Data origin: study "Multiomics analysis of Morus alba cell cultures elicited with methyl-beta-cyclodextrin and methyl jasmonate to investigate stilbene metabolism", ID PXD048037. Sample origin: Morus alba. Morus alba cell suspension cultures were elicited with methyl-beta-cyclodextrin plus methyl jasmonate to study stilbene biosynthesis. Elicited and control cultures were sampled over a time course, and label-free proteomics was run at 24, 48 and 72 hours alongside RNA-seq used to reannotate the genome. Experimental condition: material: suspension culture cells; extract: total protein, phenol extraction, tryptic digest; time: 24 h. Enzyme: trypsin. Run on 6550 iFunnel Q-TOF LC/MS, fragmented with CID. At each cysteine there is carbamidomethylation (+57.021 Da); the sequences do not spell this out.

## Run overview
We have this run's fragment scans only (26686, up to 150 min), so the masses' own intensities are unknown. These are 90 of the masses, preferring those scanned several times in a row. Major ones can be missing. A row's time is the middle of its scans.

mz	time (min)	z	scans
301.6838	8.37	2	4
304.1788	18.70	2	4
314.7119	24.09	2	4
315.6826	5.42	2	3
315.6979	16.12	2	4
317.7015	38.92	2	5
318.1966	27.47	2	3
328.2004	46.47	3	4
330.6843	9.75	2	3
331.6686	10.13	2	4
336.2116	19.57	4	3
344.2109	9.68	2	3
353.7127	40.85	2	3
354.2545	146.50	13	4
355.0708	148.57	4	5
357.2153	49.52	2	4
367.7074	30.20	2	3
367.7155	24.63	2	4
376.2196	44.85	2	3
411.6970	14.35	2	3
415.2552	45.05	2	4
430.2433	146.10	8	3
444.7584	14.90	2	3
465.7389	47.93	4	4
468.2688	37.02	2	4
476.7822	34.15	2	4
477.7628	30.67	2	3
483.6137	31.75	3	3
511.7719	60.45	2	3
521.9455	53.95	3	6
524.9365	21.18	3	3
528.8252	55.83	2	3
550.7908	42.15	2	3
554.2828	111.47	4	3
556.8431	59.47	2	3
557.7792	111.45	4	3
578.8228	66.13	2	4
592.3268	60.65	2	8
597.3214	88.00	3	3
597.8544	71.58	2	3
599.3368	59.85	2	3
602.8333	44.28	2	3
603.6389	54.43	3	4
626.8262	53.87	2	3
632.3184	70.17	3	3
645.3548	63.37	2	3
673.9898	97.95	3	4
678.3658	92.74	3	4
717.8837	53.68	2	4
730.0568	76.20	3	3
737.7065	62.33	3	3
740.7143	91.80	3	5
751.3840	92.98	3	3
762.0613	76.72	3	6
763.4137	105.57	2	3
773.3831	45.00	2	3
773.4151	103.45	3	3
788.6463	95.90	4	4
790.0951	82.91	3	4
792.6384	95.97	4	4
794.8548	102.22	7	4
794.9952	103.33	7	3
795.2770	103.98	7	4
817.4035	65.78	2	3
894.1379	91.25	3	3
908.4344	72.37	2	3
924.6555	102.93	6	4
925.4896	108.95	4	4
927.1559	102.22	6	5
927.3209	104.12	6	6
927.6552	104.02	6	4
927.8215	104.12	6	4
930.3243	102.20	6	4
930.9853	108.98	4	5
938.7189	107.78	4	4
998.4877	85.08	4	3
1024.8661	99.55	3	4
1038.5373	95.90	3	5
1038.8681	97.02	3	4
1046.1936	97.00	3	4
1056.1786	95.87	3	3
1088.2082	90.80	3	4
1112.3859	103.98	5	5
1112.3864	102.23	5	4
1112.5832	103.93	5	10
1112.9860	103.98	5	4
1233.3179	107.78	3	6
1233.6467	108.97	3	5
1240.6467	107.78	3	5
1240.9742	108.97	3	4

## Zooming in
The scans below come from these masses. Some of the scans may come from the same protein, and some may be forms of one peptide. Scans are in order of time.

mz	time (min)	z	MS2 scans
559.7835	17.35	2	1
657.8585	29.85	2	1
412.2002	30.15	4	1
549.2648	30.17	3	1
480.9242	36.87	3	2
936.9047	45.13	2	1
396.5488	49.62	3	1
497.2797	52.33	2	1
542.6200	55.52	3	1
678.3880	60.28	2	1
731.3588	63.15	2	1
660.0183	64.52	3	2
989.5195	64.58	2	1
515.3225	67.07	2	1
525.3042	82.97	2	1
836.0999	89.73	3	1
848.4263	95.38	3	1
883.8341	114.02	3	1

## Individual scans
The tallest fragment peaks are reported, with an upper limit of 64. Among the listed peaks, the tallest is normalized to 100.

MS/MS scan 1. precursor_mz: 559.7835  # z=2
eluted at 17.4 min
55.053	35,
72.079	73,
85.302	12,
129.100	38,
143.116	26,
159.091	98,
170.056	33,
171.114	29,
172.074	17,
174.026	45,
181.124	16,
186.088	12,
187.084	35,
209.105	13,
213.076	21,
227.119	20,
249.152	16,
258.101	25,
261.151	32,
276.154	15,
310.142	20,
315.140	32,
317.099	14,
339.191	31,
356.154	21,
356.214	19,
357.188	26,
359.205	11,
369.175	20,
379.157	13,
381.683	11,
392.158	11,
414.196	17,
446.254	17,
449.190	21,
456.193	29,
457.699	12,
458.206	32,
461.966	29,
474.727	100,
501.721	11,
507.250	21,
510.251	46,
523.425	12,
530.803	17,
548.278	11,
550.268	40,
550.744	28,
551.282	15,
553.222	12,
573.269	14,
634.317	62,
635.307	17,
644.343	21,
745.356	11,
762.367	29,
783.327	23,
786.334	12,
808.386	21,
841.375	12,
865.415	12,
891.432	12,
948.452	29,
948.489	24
Peptide call: VAWQSNTANK
How sure: 95%
Source protein: Epidermis-specific secreted glycoprotein EP1 (L484_018656, W9SNF9, Morus notabilis)
Fragment annotation: 261.151 y2; 634.317 y6; 762.367 y7; 381.683 y7^2+; 948.452 y8; 474.727 y8^2+; 510.251 y9^2+; 171.114 b2; 357.188 b3; 129.100 y1-H2O; 745.356 y7-NH3; 841.375 b8-NH3; 143.116 a2; 72.079 Imm-V; 159.091 Imm-W

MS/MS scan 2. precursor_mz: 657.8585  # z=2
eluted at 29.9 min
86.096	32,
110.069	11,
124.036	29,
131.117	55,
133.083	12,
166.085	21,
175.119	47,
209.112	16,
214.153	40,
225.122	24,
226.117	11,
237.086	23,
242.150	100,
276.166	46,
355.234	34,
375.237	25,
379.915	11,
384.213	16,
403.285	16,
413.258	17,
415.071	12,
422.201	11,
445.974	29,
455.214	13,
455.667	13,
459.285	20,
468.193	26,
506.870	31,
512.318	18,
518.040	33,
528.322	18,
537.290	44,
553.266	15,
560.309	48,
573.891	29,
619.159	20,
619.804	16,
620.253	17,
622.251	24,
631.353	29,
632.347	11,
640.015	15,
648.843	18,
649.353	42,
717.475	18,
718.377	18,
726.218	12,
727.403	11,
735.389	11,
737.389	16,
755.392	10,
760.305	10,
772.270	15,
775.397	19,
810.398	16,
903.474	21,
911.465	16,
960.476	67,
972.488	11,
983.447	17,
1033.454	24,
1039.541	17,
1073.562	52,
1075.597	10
Peptide call: IQLGQGSAGQVT[+27.9949]K
How sure: 85%
Source protein: Mitochondrial dicarboxylate/tricarboxylate transporter DTC (L484_019087, W9SZF7, Morus notabilis)
Fragment annotation: 560.309 y5; 631.353 y6; 718.377 y7; 775.397 y8; 960.476 y10; 1073.562 y11; 537.290 y11^2+; 242.150 b2; 355.234 b3; 755.392 b8; 1039.541 b11; 225.122 b2-NH3; 737.389 b8-H2O; 214.153 a2; 648.843 precursor-H2O^2+; 649.353 precursor-NH3^2+; 86.096 Imm-L/I

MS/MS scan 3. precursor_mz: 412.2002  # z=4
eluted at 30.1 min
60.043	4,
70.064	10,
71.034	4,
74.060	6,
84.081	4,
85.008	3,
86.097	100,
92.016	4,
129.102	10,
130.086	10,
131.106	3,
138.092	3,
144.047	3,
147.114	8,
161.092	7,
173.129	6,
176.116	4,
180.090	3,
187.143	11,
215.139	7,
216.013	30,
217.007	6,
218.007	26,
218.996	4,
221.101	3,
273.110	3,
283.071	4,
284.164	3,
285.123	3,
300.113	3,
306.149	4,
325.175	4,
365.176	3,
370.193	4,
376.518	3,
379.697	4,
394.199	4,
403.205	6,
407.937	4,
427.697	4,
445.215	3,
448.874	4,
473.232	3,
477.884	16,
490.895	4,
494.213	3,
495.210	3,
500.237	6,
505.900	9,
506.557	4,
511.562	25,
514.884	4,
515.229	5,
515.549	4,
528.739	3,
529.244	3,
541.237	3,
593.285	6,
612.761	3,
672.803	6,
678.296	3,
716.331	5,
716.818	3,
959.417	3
Peptide call: LTSCKPSDFHYYK
How sure: 99%
Source protein: Epidermis-specific secreted glycoprotein EP1 (L484_018656, W9SNF9, Morus notabilis)
Fragment annotation: 147.114 y1; 74.060 y1^2+; 473.232 y3; 959.417 y7; 528.739 y8^2+; 672.803 y10^2+; 448.874 y10^3+; 716.331 y11^2+; 477.884 y11^3+; 511.562 y12^3+; 215.139 b2; 445.215 b8^2+; 129.102 y1-H2O; 130.086 y1-NH3; 427.697 y6-H2O^2+; 284.164 b3-H2O; 187.143 a2; 407.937 precursor-NH3^4+; 60.043 Imm-S; 70.064 Imm-P; 84.081 Imm-K-NH3; 86.097 Imm-L/I; 529.244 y8^2+ M+1

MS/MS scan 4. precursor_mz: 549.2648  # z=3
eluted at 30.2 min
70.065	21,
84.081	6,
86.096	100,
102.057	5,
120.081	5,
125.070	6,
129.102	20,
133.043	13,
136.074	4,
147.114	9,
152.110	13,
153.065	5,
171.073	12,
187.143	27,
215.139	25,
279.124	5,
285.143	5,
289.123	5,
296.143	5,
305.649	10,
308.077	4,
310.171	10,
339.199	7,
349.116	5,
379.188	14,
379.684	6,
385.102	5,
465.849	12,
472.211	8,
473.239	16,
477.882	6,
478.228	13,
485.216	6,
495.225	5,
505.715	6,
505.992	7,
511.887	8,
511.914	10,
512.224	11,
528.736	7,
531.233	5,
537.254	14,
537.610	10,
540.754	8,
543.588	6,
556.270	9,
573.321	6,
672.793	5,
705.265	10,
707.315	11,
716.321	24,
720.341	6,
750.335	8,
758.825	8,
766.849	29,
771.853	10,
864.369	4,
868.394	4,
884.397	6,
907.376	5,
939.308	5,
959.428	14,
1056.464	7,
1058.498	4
The same neutral mass as scan 3, in a different charge state and at about the same time. Shared peaks include that scan's b2, y1, y3, y7, y8^2+, y10^2+, y11^2+ and y11^3+.
Peptide call: LTSCKPSDFHYYK
How sure: 99%
Source protein: Epidermis-specific secreted glycoprotein EP1 (L484_018656, W9SNF9, Morus notabilis)
Fragment annotation: 147.114 y1; 310.171 y2; 473.239 y3; 305.649 y4^2+; 379.188 y5^2+; 959.428 y7; 1056.464 y8; 528.736 y8^2+; 672.793 y10^2+; 716.321 y11^2+; 477.882 y11^3+; 766.849 y12^2+; 215.139 b2; 750.335 b12^2+; 129.102 y1-H2O; 707.315 y11-H2O^2+; 187.143 a2; 543.588 precursor-NH3^3+; 349.116 TSC internal; 70.065 Imm-P; 84.081 Imm-K-NH3; 86.096 Imm-L/I; 120.081 Imm-F; 133.043 Imm-C(cam); 136.074 Imm-Y

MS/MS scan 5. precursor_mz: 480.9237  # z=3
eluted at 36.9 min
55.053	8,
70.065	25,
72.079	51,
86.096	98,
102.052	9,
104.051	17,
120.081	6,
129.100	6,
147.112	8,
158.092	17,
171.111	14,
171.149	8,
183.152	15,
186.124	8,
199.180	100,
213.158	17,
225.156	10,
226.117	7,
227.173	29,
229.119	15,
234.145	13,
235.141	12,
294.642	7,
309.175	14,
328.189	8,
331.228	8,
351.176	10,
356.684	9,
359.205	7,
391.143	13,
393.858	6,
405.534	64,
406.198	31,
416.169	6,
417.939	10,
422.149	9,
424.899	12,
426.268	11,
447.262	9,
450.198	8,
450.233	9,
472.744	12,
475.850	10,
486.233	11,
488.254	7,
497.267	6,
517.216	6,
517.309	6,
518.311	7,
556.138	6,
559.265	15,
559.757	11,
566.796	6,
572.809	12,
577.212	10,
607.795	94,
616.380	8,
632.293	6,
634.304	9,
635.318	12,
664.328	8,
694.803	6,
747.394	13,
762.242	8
Peptide call: LLPTGNM[+15.9949]VLHDSK
How sure: 98%
Source protein: Epidermis-specific secreted glycoprotein EP1 (L484_018656, W9SNF9, Morus notabilis)
Fragment annotation: 147.112 y1; 234.145 y2; 486.233 y4; 559.265 y10^2+; 607.795 y11^2+; 664.328 y12^2+; 227.173 b2; 129.100 y1-H2O; 199.180 a2; 213.158 VL internal; 70.065 Imm-P; 72.079 Imm-V; 86.096 Imm-L/I; 104.051 Imm-M

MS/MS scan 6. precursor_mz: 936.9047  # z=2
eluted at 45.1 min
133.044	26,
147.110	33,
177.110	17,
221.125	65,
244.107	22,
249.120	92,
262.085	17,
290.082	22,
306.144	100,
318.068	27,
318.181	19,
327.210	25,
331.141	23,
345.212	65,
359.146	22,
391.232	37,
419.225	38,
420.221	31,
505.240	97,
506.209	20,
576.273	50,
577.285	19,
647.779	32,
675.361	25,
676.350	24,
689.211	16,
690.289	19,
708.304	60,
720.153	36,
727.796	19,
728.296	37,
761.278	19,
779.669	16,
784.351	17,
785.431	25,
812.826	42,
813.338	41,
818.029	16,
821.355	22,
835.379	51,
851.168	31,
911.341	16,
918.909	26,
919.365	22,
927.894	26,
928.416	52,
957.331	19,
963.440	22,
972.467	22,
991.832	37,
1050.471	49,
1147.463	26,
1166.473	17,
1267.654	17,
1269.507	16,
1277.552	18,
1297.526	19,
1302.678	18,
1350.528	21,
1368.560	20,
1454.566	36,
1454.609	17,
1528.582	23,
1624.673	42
Peptide call: TFGLCEDSQCVACPTK
How sure: 99%
Source protein: Epidermis-specific secreted glycoprotein EP1 (L484_018656, W9SNF9, Morus notabilis)
Fragment annotation: 147.110 y1; 345.212 y3; 505.240 y4; 576.273 y5; 675.361 y6; 835.379 y7; 963.440 y8; 1050.471 y9; 647.779 y11^2+; 1454.566 y12; 727.796 y12^2+; 1624.673 y14; 812.826 y14^2+; 249.120 b2; 306.144 b3; 419.225 b4; 708.304 b6; 1297.526 b11; 1368.560 b12; 1528.582 b13; 690.289 b6-H2O; 1350.528 b12-H2O; 221.125 a2; 391.232 a4; 927.894 precursor-H2O^2+; 262.085 CE-CO internal; 290.082 CE internal; 318.181 FGL internal; 331.141 GLC internal; 133.044 Imm-C(cam)

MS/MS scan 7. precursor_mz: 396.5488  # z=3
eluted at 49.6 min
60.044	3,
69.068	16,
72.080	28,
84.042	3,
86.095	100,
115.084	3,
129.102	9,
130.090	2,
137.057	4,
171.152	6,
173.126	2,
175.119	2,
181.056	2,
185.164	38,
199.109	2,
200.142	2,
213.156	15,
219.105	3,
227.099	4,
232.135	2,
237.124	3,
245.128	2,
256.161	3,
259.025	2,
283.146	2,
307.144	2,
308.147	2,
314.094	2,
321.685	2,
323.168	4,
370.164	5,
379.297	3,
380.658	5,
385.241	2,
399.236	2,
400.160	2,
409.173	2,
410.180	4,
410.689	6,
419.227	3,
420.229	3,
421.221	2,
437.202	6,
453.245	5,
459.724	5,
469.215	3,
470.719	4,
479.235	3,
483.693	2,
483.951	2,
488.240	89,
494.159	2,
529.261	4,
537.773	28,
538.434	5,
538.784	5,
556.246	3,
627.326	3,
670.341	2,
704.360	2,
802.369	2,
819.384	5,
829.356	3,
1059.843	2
Peptide call: IVGVDHFLCK
How sure: 99%
Source protein: Epidermis-specific secreted glycoprotein EP1 (L484_018656, W9SNF9, Morus notabilis)
Fragment annotation: 307.144 y2; 420.229 y3; 704.360 y5; 819.384 y6; 459.724 y7^2+; 488.240 y8^2+; 537.773 y9^2+; 213.156 b2; 129.102 y1-H2O; 479.235 y8-H2O^2+; 529.261 y9-NH3^2+; 185.164 a2; 400.160 DHF internal; 72.080 Imm-V; 86.095 Imm-L/I

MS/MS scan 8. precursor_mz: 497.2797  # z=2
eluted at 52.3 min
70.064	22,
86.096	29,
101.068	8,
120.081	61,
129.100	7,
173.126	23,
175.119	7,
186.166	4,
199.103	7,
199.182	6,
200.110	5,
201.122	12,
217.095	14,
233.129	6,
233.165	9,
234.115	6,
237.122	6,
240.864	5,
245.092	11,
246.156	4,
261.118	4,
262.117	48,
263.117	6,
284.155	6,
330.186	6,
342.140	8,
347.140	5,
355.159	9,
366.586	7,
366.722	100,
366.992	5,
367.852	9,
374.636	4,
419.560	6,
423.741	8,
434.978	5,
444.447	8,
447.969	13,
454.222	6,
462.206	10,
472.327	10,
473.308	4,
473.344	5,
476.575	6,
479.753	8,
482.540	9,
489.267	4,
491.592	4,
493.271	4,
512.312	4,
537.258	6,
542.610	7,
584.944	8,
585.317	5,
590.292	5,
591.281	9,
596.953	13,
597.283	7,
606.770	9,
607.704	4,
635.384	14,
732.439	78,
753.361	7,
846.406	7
Peptide call: FNPYIIAR
How sure: 99%
Source protein: Epidermis-specific secreted glycoprotein EP1 (L484_018656, W9SNF9, Morus notabilis)
Fragment annotation: 175.119 y1; 246.156 y2; 472.327 y4; 635.384 y5; 732.439 y6; 366.722 y6^2+; 423.741 y7^2+; 262.117 b2; 245.092 b2-NH3; 342.140 b3-NH3; 70.064 Imm-P; 86.096 Imm-L/I; 120.081 Imm-F

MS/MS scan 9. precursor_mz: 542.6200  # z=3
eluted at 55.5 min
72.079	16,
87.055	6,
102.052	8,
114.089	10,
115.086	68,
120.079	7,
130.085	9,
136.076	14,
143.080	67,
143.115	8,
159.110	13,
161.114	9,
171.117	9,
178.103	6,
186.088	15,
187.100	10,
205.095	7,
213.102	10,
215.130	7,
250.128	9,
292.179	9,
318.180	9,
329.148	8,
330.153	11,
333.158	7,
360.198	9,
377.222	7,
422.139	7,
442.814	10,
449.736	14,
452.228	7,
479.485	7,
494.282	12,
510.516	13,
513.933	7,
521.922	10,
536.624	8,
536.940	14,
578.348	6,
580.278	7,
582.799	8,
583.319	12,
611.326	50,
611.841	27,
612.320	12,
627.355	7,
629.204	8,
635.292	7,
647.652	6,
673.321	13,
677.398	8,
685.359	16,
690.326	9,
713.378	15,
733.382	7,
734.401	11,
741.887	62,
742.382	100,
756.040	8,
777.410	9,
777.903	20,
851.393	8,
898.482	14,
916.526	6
Peptide call: AAGGFGAFNIYQRPR selected as M+1
How sure: 75%
Source protein: L-ascorbate oxidase-like protein (L484_013221, W9SSL4, Morus notabilis), if the peptide is right
Fragment annotation: 360.198 y5^2+; 611.326 y10^2+; 713.378 y12^2+; 741.887 y13^2+; 777.410 y14^2+; 143.080 b2; 733.382 y13-NH3^2+; 115.086 a2; 186.088 AGG internal; 333.158 AFN internal; 87.055 Imm-N; 120.079 Imm-F; 136.076 Imm-Y; 742.382 y13^2+ M+1

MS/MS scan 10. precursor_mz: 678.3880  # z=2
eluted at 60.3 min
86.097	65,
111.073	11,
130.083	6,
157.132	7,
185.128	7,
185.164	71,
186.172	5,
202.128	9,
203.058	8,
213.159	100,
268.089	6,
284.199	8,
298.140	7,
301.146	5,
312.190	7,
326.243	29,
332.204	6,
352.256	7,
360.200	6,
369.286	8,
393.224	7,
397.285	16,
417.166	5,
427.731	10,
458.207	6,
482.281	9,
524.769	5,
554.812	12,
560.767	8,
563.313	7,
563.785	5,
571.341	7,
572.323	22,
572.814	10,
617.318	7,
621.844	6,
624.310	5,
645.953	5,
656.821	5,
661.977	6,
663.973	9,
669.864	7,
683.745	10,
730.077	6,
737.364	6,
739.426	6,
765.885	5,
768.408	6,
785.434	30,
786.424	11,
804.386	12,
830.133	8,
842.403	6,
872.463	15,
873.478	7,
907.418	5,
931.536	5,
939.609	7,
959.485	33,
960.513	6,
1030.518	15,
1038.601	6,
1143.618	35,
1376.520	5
Peptide call: IVLASSPAWINGK
How sure: 99%
Source protein: L-ascorbate oxidase-like protein (L484_013221, W9SSL4, Morus notabilis)
Fragment annotation: 785.434 y7; 393.224 y7^2+; 872.463 y8; 959.485 y9; 1030.518 y10; 1143.618 y11; 621.844 y12^2+; 213.159 b2; 326.243 b3; 397.285 b4; 571.341 b6; 739.426 b8; 1038.601 b10; 301.146 y3-NH3; 768.408 y7-NH3; 427.731 y8-H2O^2+; 563.313 y11-H2O^2+; 185.164 a2; 369.286 a4; 669.864 precursor-NH3^2+; 157.132 LA-CO internal; 185.128 LA internal; 284.199 VLA internal; 86.097 Imm-L/I

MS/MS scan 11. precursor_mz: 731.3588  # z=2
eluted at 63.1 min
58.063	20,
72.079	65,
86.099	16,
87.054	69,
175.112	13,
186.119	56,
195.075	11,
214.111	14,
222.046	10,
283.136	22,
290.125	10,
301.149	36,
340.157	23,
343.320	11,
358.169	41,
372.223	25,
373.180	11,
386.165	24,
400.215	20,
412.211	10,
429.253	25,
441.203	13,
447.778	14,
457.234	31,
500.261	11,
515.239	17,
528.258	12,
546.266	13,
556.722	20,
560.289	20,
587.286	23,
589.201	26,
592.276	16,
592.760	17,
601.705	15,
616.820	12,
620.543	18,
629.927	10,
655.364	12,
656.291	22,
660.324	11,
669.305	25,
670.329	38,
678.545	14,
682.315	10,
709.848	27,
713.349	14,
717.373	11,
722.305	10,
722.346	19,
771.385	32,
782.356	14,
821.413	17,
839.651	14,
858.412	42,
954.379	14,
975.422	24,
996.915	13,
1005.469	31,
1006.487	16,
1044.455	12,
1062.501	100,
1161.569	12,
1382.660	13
Peptide call: VSNVGFSTSFNFR
How sure: 99%
Source protein: L-ascorbate oxidase-like protein (L484_013221, W9SSL4, Morus notabilis)
Fragment annotation: 670.329 y5; 771.385 y6; 858.412 y7; 1005.469 y8; 1062.501 y9; 1161.569 y10; 301.149 b3; 400.215 b4; 457.234 b5; 283.136 b3-H2O; 587.286 b6-NH3; 372.223 a4; 722.346 precursor-H2O^2+; 358.169 SNVG internal; 72.079 Imm-V; 87.054 Imm-N

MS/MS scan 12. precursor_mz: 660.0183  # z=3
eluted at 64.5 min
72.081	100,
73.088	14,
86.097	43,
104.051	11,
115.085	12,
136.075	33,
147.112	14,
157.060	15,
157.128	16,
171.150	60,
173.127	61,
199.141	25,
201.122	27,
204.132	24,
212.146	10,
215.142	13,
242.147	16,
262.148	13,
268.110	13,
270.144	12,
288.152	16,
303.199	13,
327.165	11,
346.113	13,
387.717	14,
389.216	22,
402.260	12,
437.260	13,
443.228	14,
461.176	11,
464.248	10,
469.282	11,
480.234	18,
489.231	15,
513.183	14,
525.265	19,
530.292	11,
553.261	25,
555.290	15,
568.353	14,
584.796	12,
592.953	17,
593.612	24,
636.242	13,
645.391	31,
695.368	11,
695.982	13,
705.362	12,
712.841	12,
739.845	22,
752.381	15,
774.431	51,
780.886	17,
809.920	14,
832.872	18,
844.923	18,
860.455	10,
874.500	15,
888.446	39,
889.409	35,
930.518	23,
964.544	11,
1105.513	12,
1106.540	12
Peptide call: MPVYTIASNAGVEGSVVVGK
How sure: 90%
Source protein: Chaperonin CPN60-2 (L484_015157, W9SB24, Morus notabilis)
Fragment annotation: 147.112 y1; 204.132 y2; 303.199 y3; 402.260 y4; 645.391 y7; 774.431 y8; 387.717 y8^2+; 437.260 y9^2+; 930.518 y10; 705.362 b6; 1105.513 b11; 72.081 Imm-V; 86.097 Imm-L/I; 104.051 Imm-M; 136.075 Imm-Y

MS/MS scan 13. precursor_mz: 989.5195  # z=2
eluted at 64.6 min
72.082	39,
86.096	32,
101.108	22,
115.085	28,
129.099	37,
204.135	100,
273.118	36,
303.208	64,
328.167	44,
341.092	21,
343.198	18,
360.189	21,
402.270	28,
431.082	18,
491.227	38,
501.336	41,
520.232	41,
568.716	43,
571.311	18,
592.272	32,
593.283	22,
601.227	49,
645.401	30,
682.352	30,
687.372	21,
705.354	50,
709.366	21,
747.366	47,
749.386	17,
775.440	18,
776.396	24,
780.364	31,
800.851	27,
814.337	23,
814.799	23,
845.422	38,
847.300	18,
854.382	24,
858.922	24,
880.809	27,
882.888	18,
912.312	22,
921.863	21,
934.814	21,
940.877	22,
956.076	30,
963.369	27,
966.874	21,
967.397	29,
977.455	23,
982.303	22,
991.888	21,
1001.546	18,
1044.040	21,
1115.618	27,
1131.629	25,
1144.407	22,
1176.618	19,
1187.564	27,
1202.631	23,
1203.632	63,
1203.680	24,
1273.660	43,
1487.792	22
The same neutral mass as scan 12, at another charge and at about the same time. Shared peaks include scan 12's b6, y2, y4 and y7.
Peptide call: MPVYTIASNAGVEGSVVVGK
How sure: 99%
Source protein: Chaperonin CPN60-2 (L484_015157, W9SB24, Morus notabilis)
Fragment annotation: 204.135 y2; 303.208 y3; 402.270 y4; 501.336 y5; 645.401 y7; 1001.546 y11; 1115.618 y12; 1202.631 y13; 1273.660 y14; 1487.792 y16; 328.167 b3; 491.227 b4; 592.272 b5; 705.354 b6; 776.396 b7; 977.455 b9; 845.422 b8-H2O; 1187.564 b12-NH3; 273.118 ASN internal; 343.198 GSVV internal; 360.189 PVY internal; 72.082 Imm-V; 86.096 Imm-L/I; 101.108 Imm-K

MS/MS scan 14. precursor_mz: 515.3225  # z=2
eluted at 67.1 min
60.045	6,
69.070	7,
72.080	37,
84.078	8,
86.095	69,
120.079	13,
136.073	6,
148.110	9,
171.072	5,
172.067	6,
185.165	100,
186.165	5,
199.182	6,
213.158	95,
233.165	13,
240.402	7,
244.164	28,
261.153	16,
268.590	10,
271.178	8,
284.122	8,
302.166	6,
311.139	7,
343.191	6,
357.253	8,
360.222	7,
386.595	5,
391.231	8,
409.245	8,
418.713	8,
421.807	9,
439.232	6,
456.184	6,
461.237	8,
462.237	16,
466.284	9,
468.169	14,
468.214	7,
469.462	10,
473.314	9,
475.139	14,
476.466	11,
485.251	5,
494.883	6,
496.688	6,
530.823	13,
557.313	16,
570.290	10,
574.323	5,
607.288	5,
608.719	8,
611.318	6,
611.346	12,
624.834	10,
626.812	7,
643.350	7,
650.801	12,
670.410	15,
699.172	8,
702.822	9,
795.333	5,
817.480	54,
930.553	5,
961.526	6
Peptide call: VIFIEAIPK
How sure: 98%
Source protein: 4-coumarate--CoA ligase (L484_001358, W9SE26, Morus notabilis)
Fragment annotation: 244.164 y2; 357.253 y3; 670.410 y6; 817.480 y7; 409.245 y7^2+; 930.553 y8; 213.158 b2; 360.222 b3; 473.314 b4; 185.165 a2; 461.237 FIEA internal; 72.080 Imm-V; 86.095 Imm-L/I; 120.079 Imm-F

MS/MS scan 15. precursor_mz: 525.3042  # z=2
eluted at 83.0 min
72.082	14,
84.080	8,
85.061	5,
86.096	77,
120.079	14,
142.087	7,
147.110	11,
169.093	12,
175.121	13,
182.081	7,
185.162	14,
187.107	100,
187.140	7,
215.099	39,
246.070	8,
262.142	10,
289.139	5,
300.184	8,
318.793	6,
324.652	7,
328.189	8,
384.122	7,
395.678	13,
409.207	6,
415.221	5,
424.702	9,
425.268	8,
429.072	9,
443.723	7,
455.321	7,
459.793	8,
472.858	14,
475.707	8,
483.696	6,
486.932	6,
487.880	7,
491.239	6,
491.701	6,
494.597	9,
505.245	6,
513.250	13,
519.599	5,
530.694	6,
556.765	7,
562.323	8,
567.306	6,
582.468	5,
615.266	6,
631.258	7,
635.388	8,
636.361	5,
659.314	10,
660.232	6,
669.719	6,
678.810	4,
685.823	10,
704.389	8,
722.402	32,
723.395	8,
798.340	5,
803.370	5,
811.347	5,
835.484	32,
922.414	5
Peptide call: DVISLIFDK
How sure: 90%
Source protein: Eukaryotic initiation factor iso-4F subunit p82-34 (L484_013957, W9QV55, Morus notabilis)
Fragment annotation: 147.110 y1; 262.142 y2; 409.207 y3; 635.388 y5; 722.402 y6; 835.484 y7; 215.099 b2; 328.189 b3; 415.221 b4; 704.389 y6-H2O; 187.107 a2; 72.082 Imm-V; 84.080 Imm-K-NH3; 86.096 Imm-L/I; 120.079 Imm-F

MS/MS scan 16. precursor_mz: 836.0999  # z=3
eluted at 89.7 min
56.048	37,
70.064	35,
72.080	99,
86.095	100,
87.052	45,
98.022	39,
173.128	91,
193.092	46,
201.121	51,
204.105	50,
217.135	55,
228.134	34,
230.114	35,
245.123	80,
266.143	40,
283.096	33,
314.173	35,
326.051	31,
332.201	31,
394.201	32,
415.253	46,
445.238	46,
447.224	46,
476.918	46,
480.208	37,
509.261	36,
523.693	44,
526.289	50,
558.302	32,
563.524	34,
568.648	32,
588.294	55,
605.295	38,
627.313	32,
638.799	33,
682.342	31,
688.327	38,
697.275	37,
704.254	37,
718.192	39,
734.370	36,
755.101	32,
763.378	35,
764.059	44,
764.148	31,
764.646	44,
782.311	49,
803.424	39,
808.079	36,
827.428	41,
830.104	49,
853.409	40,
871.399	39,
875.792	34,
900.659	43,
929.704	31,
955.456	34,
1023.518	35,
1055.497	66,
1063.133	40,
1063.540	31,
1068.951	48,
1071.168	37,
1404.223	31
Peptide call: SLPFPDGILINGQVTTTFTGDQGK
How sure: 90%
Source protein: L-ascorbate oxidase-like protein (L484_013221, W9SSL4, Morus notabilis)
Fragment annotation: 447.224 y4; 605.295 y6; 853.409 y8; 1055.497 y10; 201.121 b2; 445.238 b4; 827.428 b8; 173.128 a2; 830.104 precursor-H2O^3+; 627.313 PFPDGI internal; 70.064 Imm-P; 72.080 Imm-V; 86.095 Imm-L/I

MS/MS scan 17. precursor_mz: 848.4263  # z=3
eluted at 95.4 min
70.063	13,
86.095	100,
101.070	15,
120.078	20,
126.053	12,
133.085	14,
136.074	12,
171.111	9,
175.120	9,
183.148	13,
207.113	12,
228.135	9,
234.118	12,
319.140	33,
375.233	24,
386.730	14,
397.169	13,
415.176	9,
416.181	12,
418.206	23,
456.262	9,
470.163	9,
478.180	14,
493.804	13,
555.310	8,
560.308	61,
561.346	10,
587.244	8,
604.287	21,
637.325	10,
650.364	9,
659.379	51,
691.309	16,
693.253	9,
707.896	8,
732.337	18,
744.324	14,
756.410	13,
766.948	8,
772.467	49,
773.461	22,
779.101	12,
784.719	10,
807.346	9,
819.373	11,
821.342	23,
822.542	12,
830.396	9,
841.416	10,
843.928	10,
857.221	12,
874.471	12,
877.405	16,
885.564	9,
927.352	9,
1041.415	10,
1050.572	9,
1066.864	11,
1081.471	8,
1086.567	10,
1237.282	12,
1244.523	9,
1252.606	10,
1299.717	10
Peptide call: GNFVWQSFDYPTDTILVGQSLR
How sure: 99%
Source protein: Epidermis-specific secreted glycoprotein EP1 (L484_018656, W9SNF9, Morus notabilis)
Fragment annotation: 175.120 y1; 375.233 y3; 560.308 y5; 659.379 y6; 772.467 y7; 386.730 y7^2+; 885.564 y8; 493.804 y9^2+; 1299.717 y12; 650.364 y12^2+; 319.140 b3; 418.206 b4; 604.287 b5; 732.337 b6; 819.373 b7; 1081.471 b9; 1244.523 b10; 70.063 Imm-P; 86.095 Imm-L/I; 101.070 Imm-Q; 136.074 Imm-Y

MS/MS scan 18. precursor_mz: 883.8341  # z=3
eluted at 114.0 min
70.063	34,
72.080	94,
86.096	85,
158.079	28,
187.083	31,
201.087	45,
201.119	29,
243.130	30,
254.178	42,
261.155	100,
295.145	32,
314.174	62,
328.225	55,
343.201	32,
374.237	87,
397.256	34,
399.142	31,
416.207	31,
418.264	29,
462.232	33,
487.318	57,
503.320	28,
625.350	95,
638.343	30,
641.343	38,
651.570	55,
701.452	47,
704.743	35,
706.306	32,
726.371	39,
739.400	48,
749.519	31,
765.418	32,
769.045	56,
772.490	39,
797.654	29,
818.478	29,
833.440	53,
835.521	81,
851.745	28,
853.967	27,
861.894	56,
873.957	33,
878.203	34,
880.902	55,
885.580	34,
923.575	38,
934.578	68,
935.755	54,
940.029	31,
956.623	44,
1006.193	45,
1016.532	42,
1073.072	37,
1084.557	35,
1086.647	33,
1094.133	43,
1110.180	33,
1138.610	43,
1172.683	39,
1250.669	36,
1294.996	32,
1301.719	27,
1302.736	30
Peptide call: NQRPLLIVAEDVESEALATLIINK
How sure: 99%
Source protein: Chaperonin CPN60-2 (L484_015157, W9SB24, Morus notabilis)
Fragment annotation: 261.155 y2; 374.237 y3; 487.318 y4; 701.452 y6; 772.490 y7; 885.580 y8; 956.623 y9; 1172.683 y11; 1301.719 y12; 835.521 b7; 418.264 b7^2+; 934.578 b8; 503.320 b9^2+; 625.350 b11^2+; 739.400 b13^2+; 1138.610 b21^2+; 818.478 b7-NH3; 873.957 b16-H2O^2+; 1016.532 b19-H2O^2+; 1073.072 b20-H2O^2+; 201.087 AE internal; 70.063 Imm-P; 72.080 Imm-V; 86.096 Imm-L/I

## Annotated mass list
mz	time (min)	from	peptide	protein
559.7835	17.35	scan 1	VAWQSNTANK	Epidermis-specific secreted glycoprotein EP1 (W9SNF9)
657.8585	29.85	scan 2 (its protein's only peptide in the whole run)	IQLGQGSAGQVT[+27.9949]K	Mitochondrial dicarboxylate/tricarboxylate transporter DTC (W9SZF7) (rests on one peptide)
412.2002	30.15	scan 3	LTSCKPSDFHYYK	Epidermis-specific secreted glycoprotein EP1 (W9SNF9)
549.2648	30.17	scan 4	LTSCKPSDFHYYK	Epidermis-specific secreted glycoprotein EP1 (W9SNF9)
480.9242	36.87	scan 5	LLPTGNM[+15.9949]VLHDSK	Epidermis-specific secreted glycoprotein EP1 (W9SNF9)
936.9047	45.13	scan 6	TFGLCEDSQCVACPTK	Epidermis-specific secreted glycoprotein EP1 (W9SNF9)
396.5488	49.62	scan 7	IVGVDHFLCK	Epidermis-specific secreted glycoprotein EP1 (W9SNF9)
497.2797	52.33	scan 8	FNPYIIAR	Epidermis-specific secreted glycoprotein EP1 (W9SNF9)
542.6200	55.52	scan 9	AAGGFGAFNIYQRPR selected as M+1 (uncertain)	L-ascorbate oxidase-like protein (W9SSL4), if the peptide is right
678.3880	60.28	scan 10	IVLASSPAWINGK	L-ascorbate oxidase-like protein (W9SSL4)
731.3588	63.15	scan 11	VSNVGFSTSFNFR	L-ascorbate oxidase-like protein (W9SSL4)
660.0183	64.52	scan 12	MPVYTIASNAGVEGSVVVGK	Chaperonin CPN60-2 (W9SB24)
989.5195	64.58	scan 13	MPVYTIASNAGVEGSVVVGK	Chaperonin CPN60-2 (W9SB24)
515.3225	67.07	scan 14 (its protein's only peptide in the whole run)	VIFIEAIPK	4-coumarate--CoA ligase (W9SE26) (rests on one peptide)
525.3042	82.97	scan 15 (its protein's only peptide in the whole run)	DVISLIFDK	Eukaryotic initiation factor iso-4F subunit p82-34 (W9QV55) (rests on one peptide)
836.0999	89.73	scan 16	SLPFPDGILINGQVTTTFTGDQGK	L-ascorbate oxidase-like protein (W9SSL4)
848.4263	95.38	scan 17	GNFVWQSFDYPTDTILVGQSLR	Epidermis-specific secreted glycoprotein EP1 (W9SNF9)
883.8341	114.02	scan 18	NQRPLLIVAEDVESEALATLIINK	Chaperonin CPN60-2 (W9SB24)

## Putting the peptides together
- Scans 1, 3, 4, 5, 6, 7, 8 and 17: 7 peptides of Epidermis-specific secreted glycoprotein EP1 (L484_018656, W9SNF9, Morus notabilis). These scans cover residues 128-137, 144-178, 253-260, 318-333 and 348-370 of its 429 residues.
- Scans 10, 11 and 16: 3 peptides of L-ascorbate oxidase-like protein (L484_013221, W9SSL4, Morus notabilis). These scans cover residues 189-212, 218-230 and 353-365 of its 541 residues. Scan 9 may belong here too.
- Scans 12, 13 and 18: 2 peptides of Chaperonin CPN60-2 (L484_015157, W9SB24, Morus notabilis). These scans cover residues 274-297 and 480-499 of its 574 residues.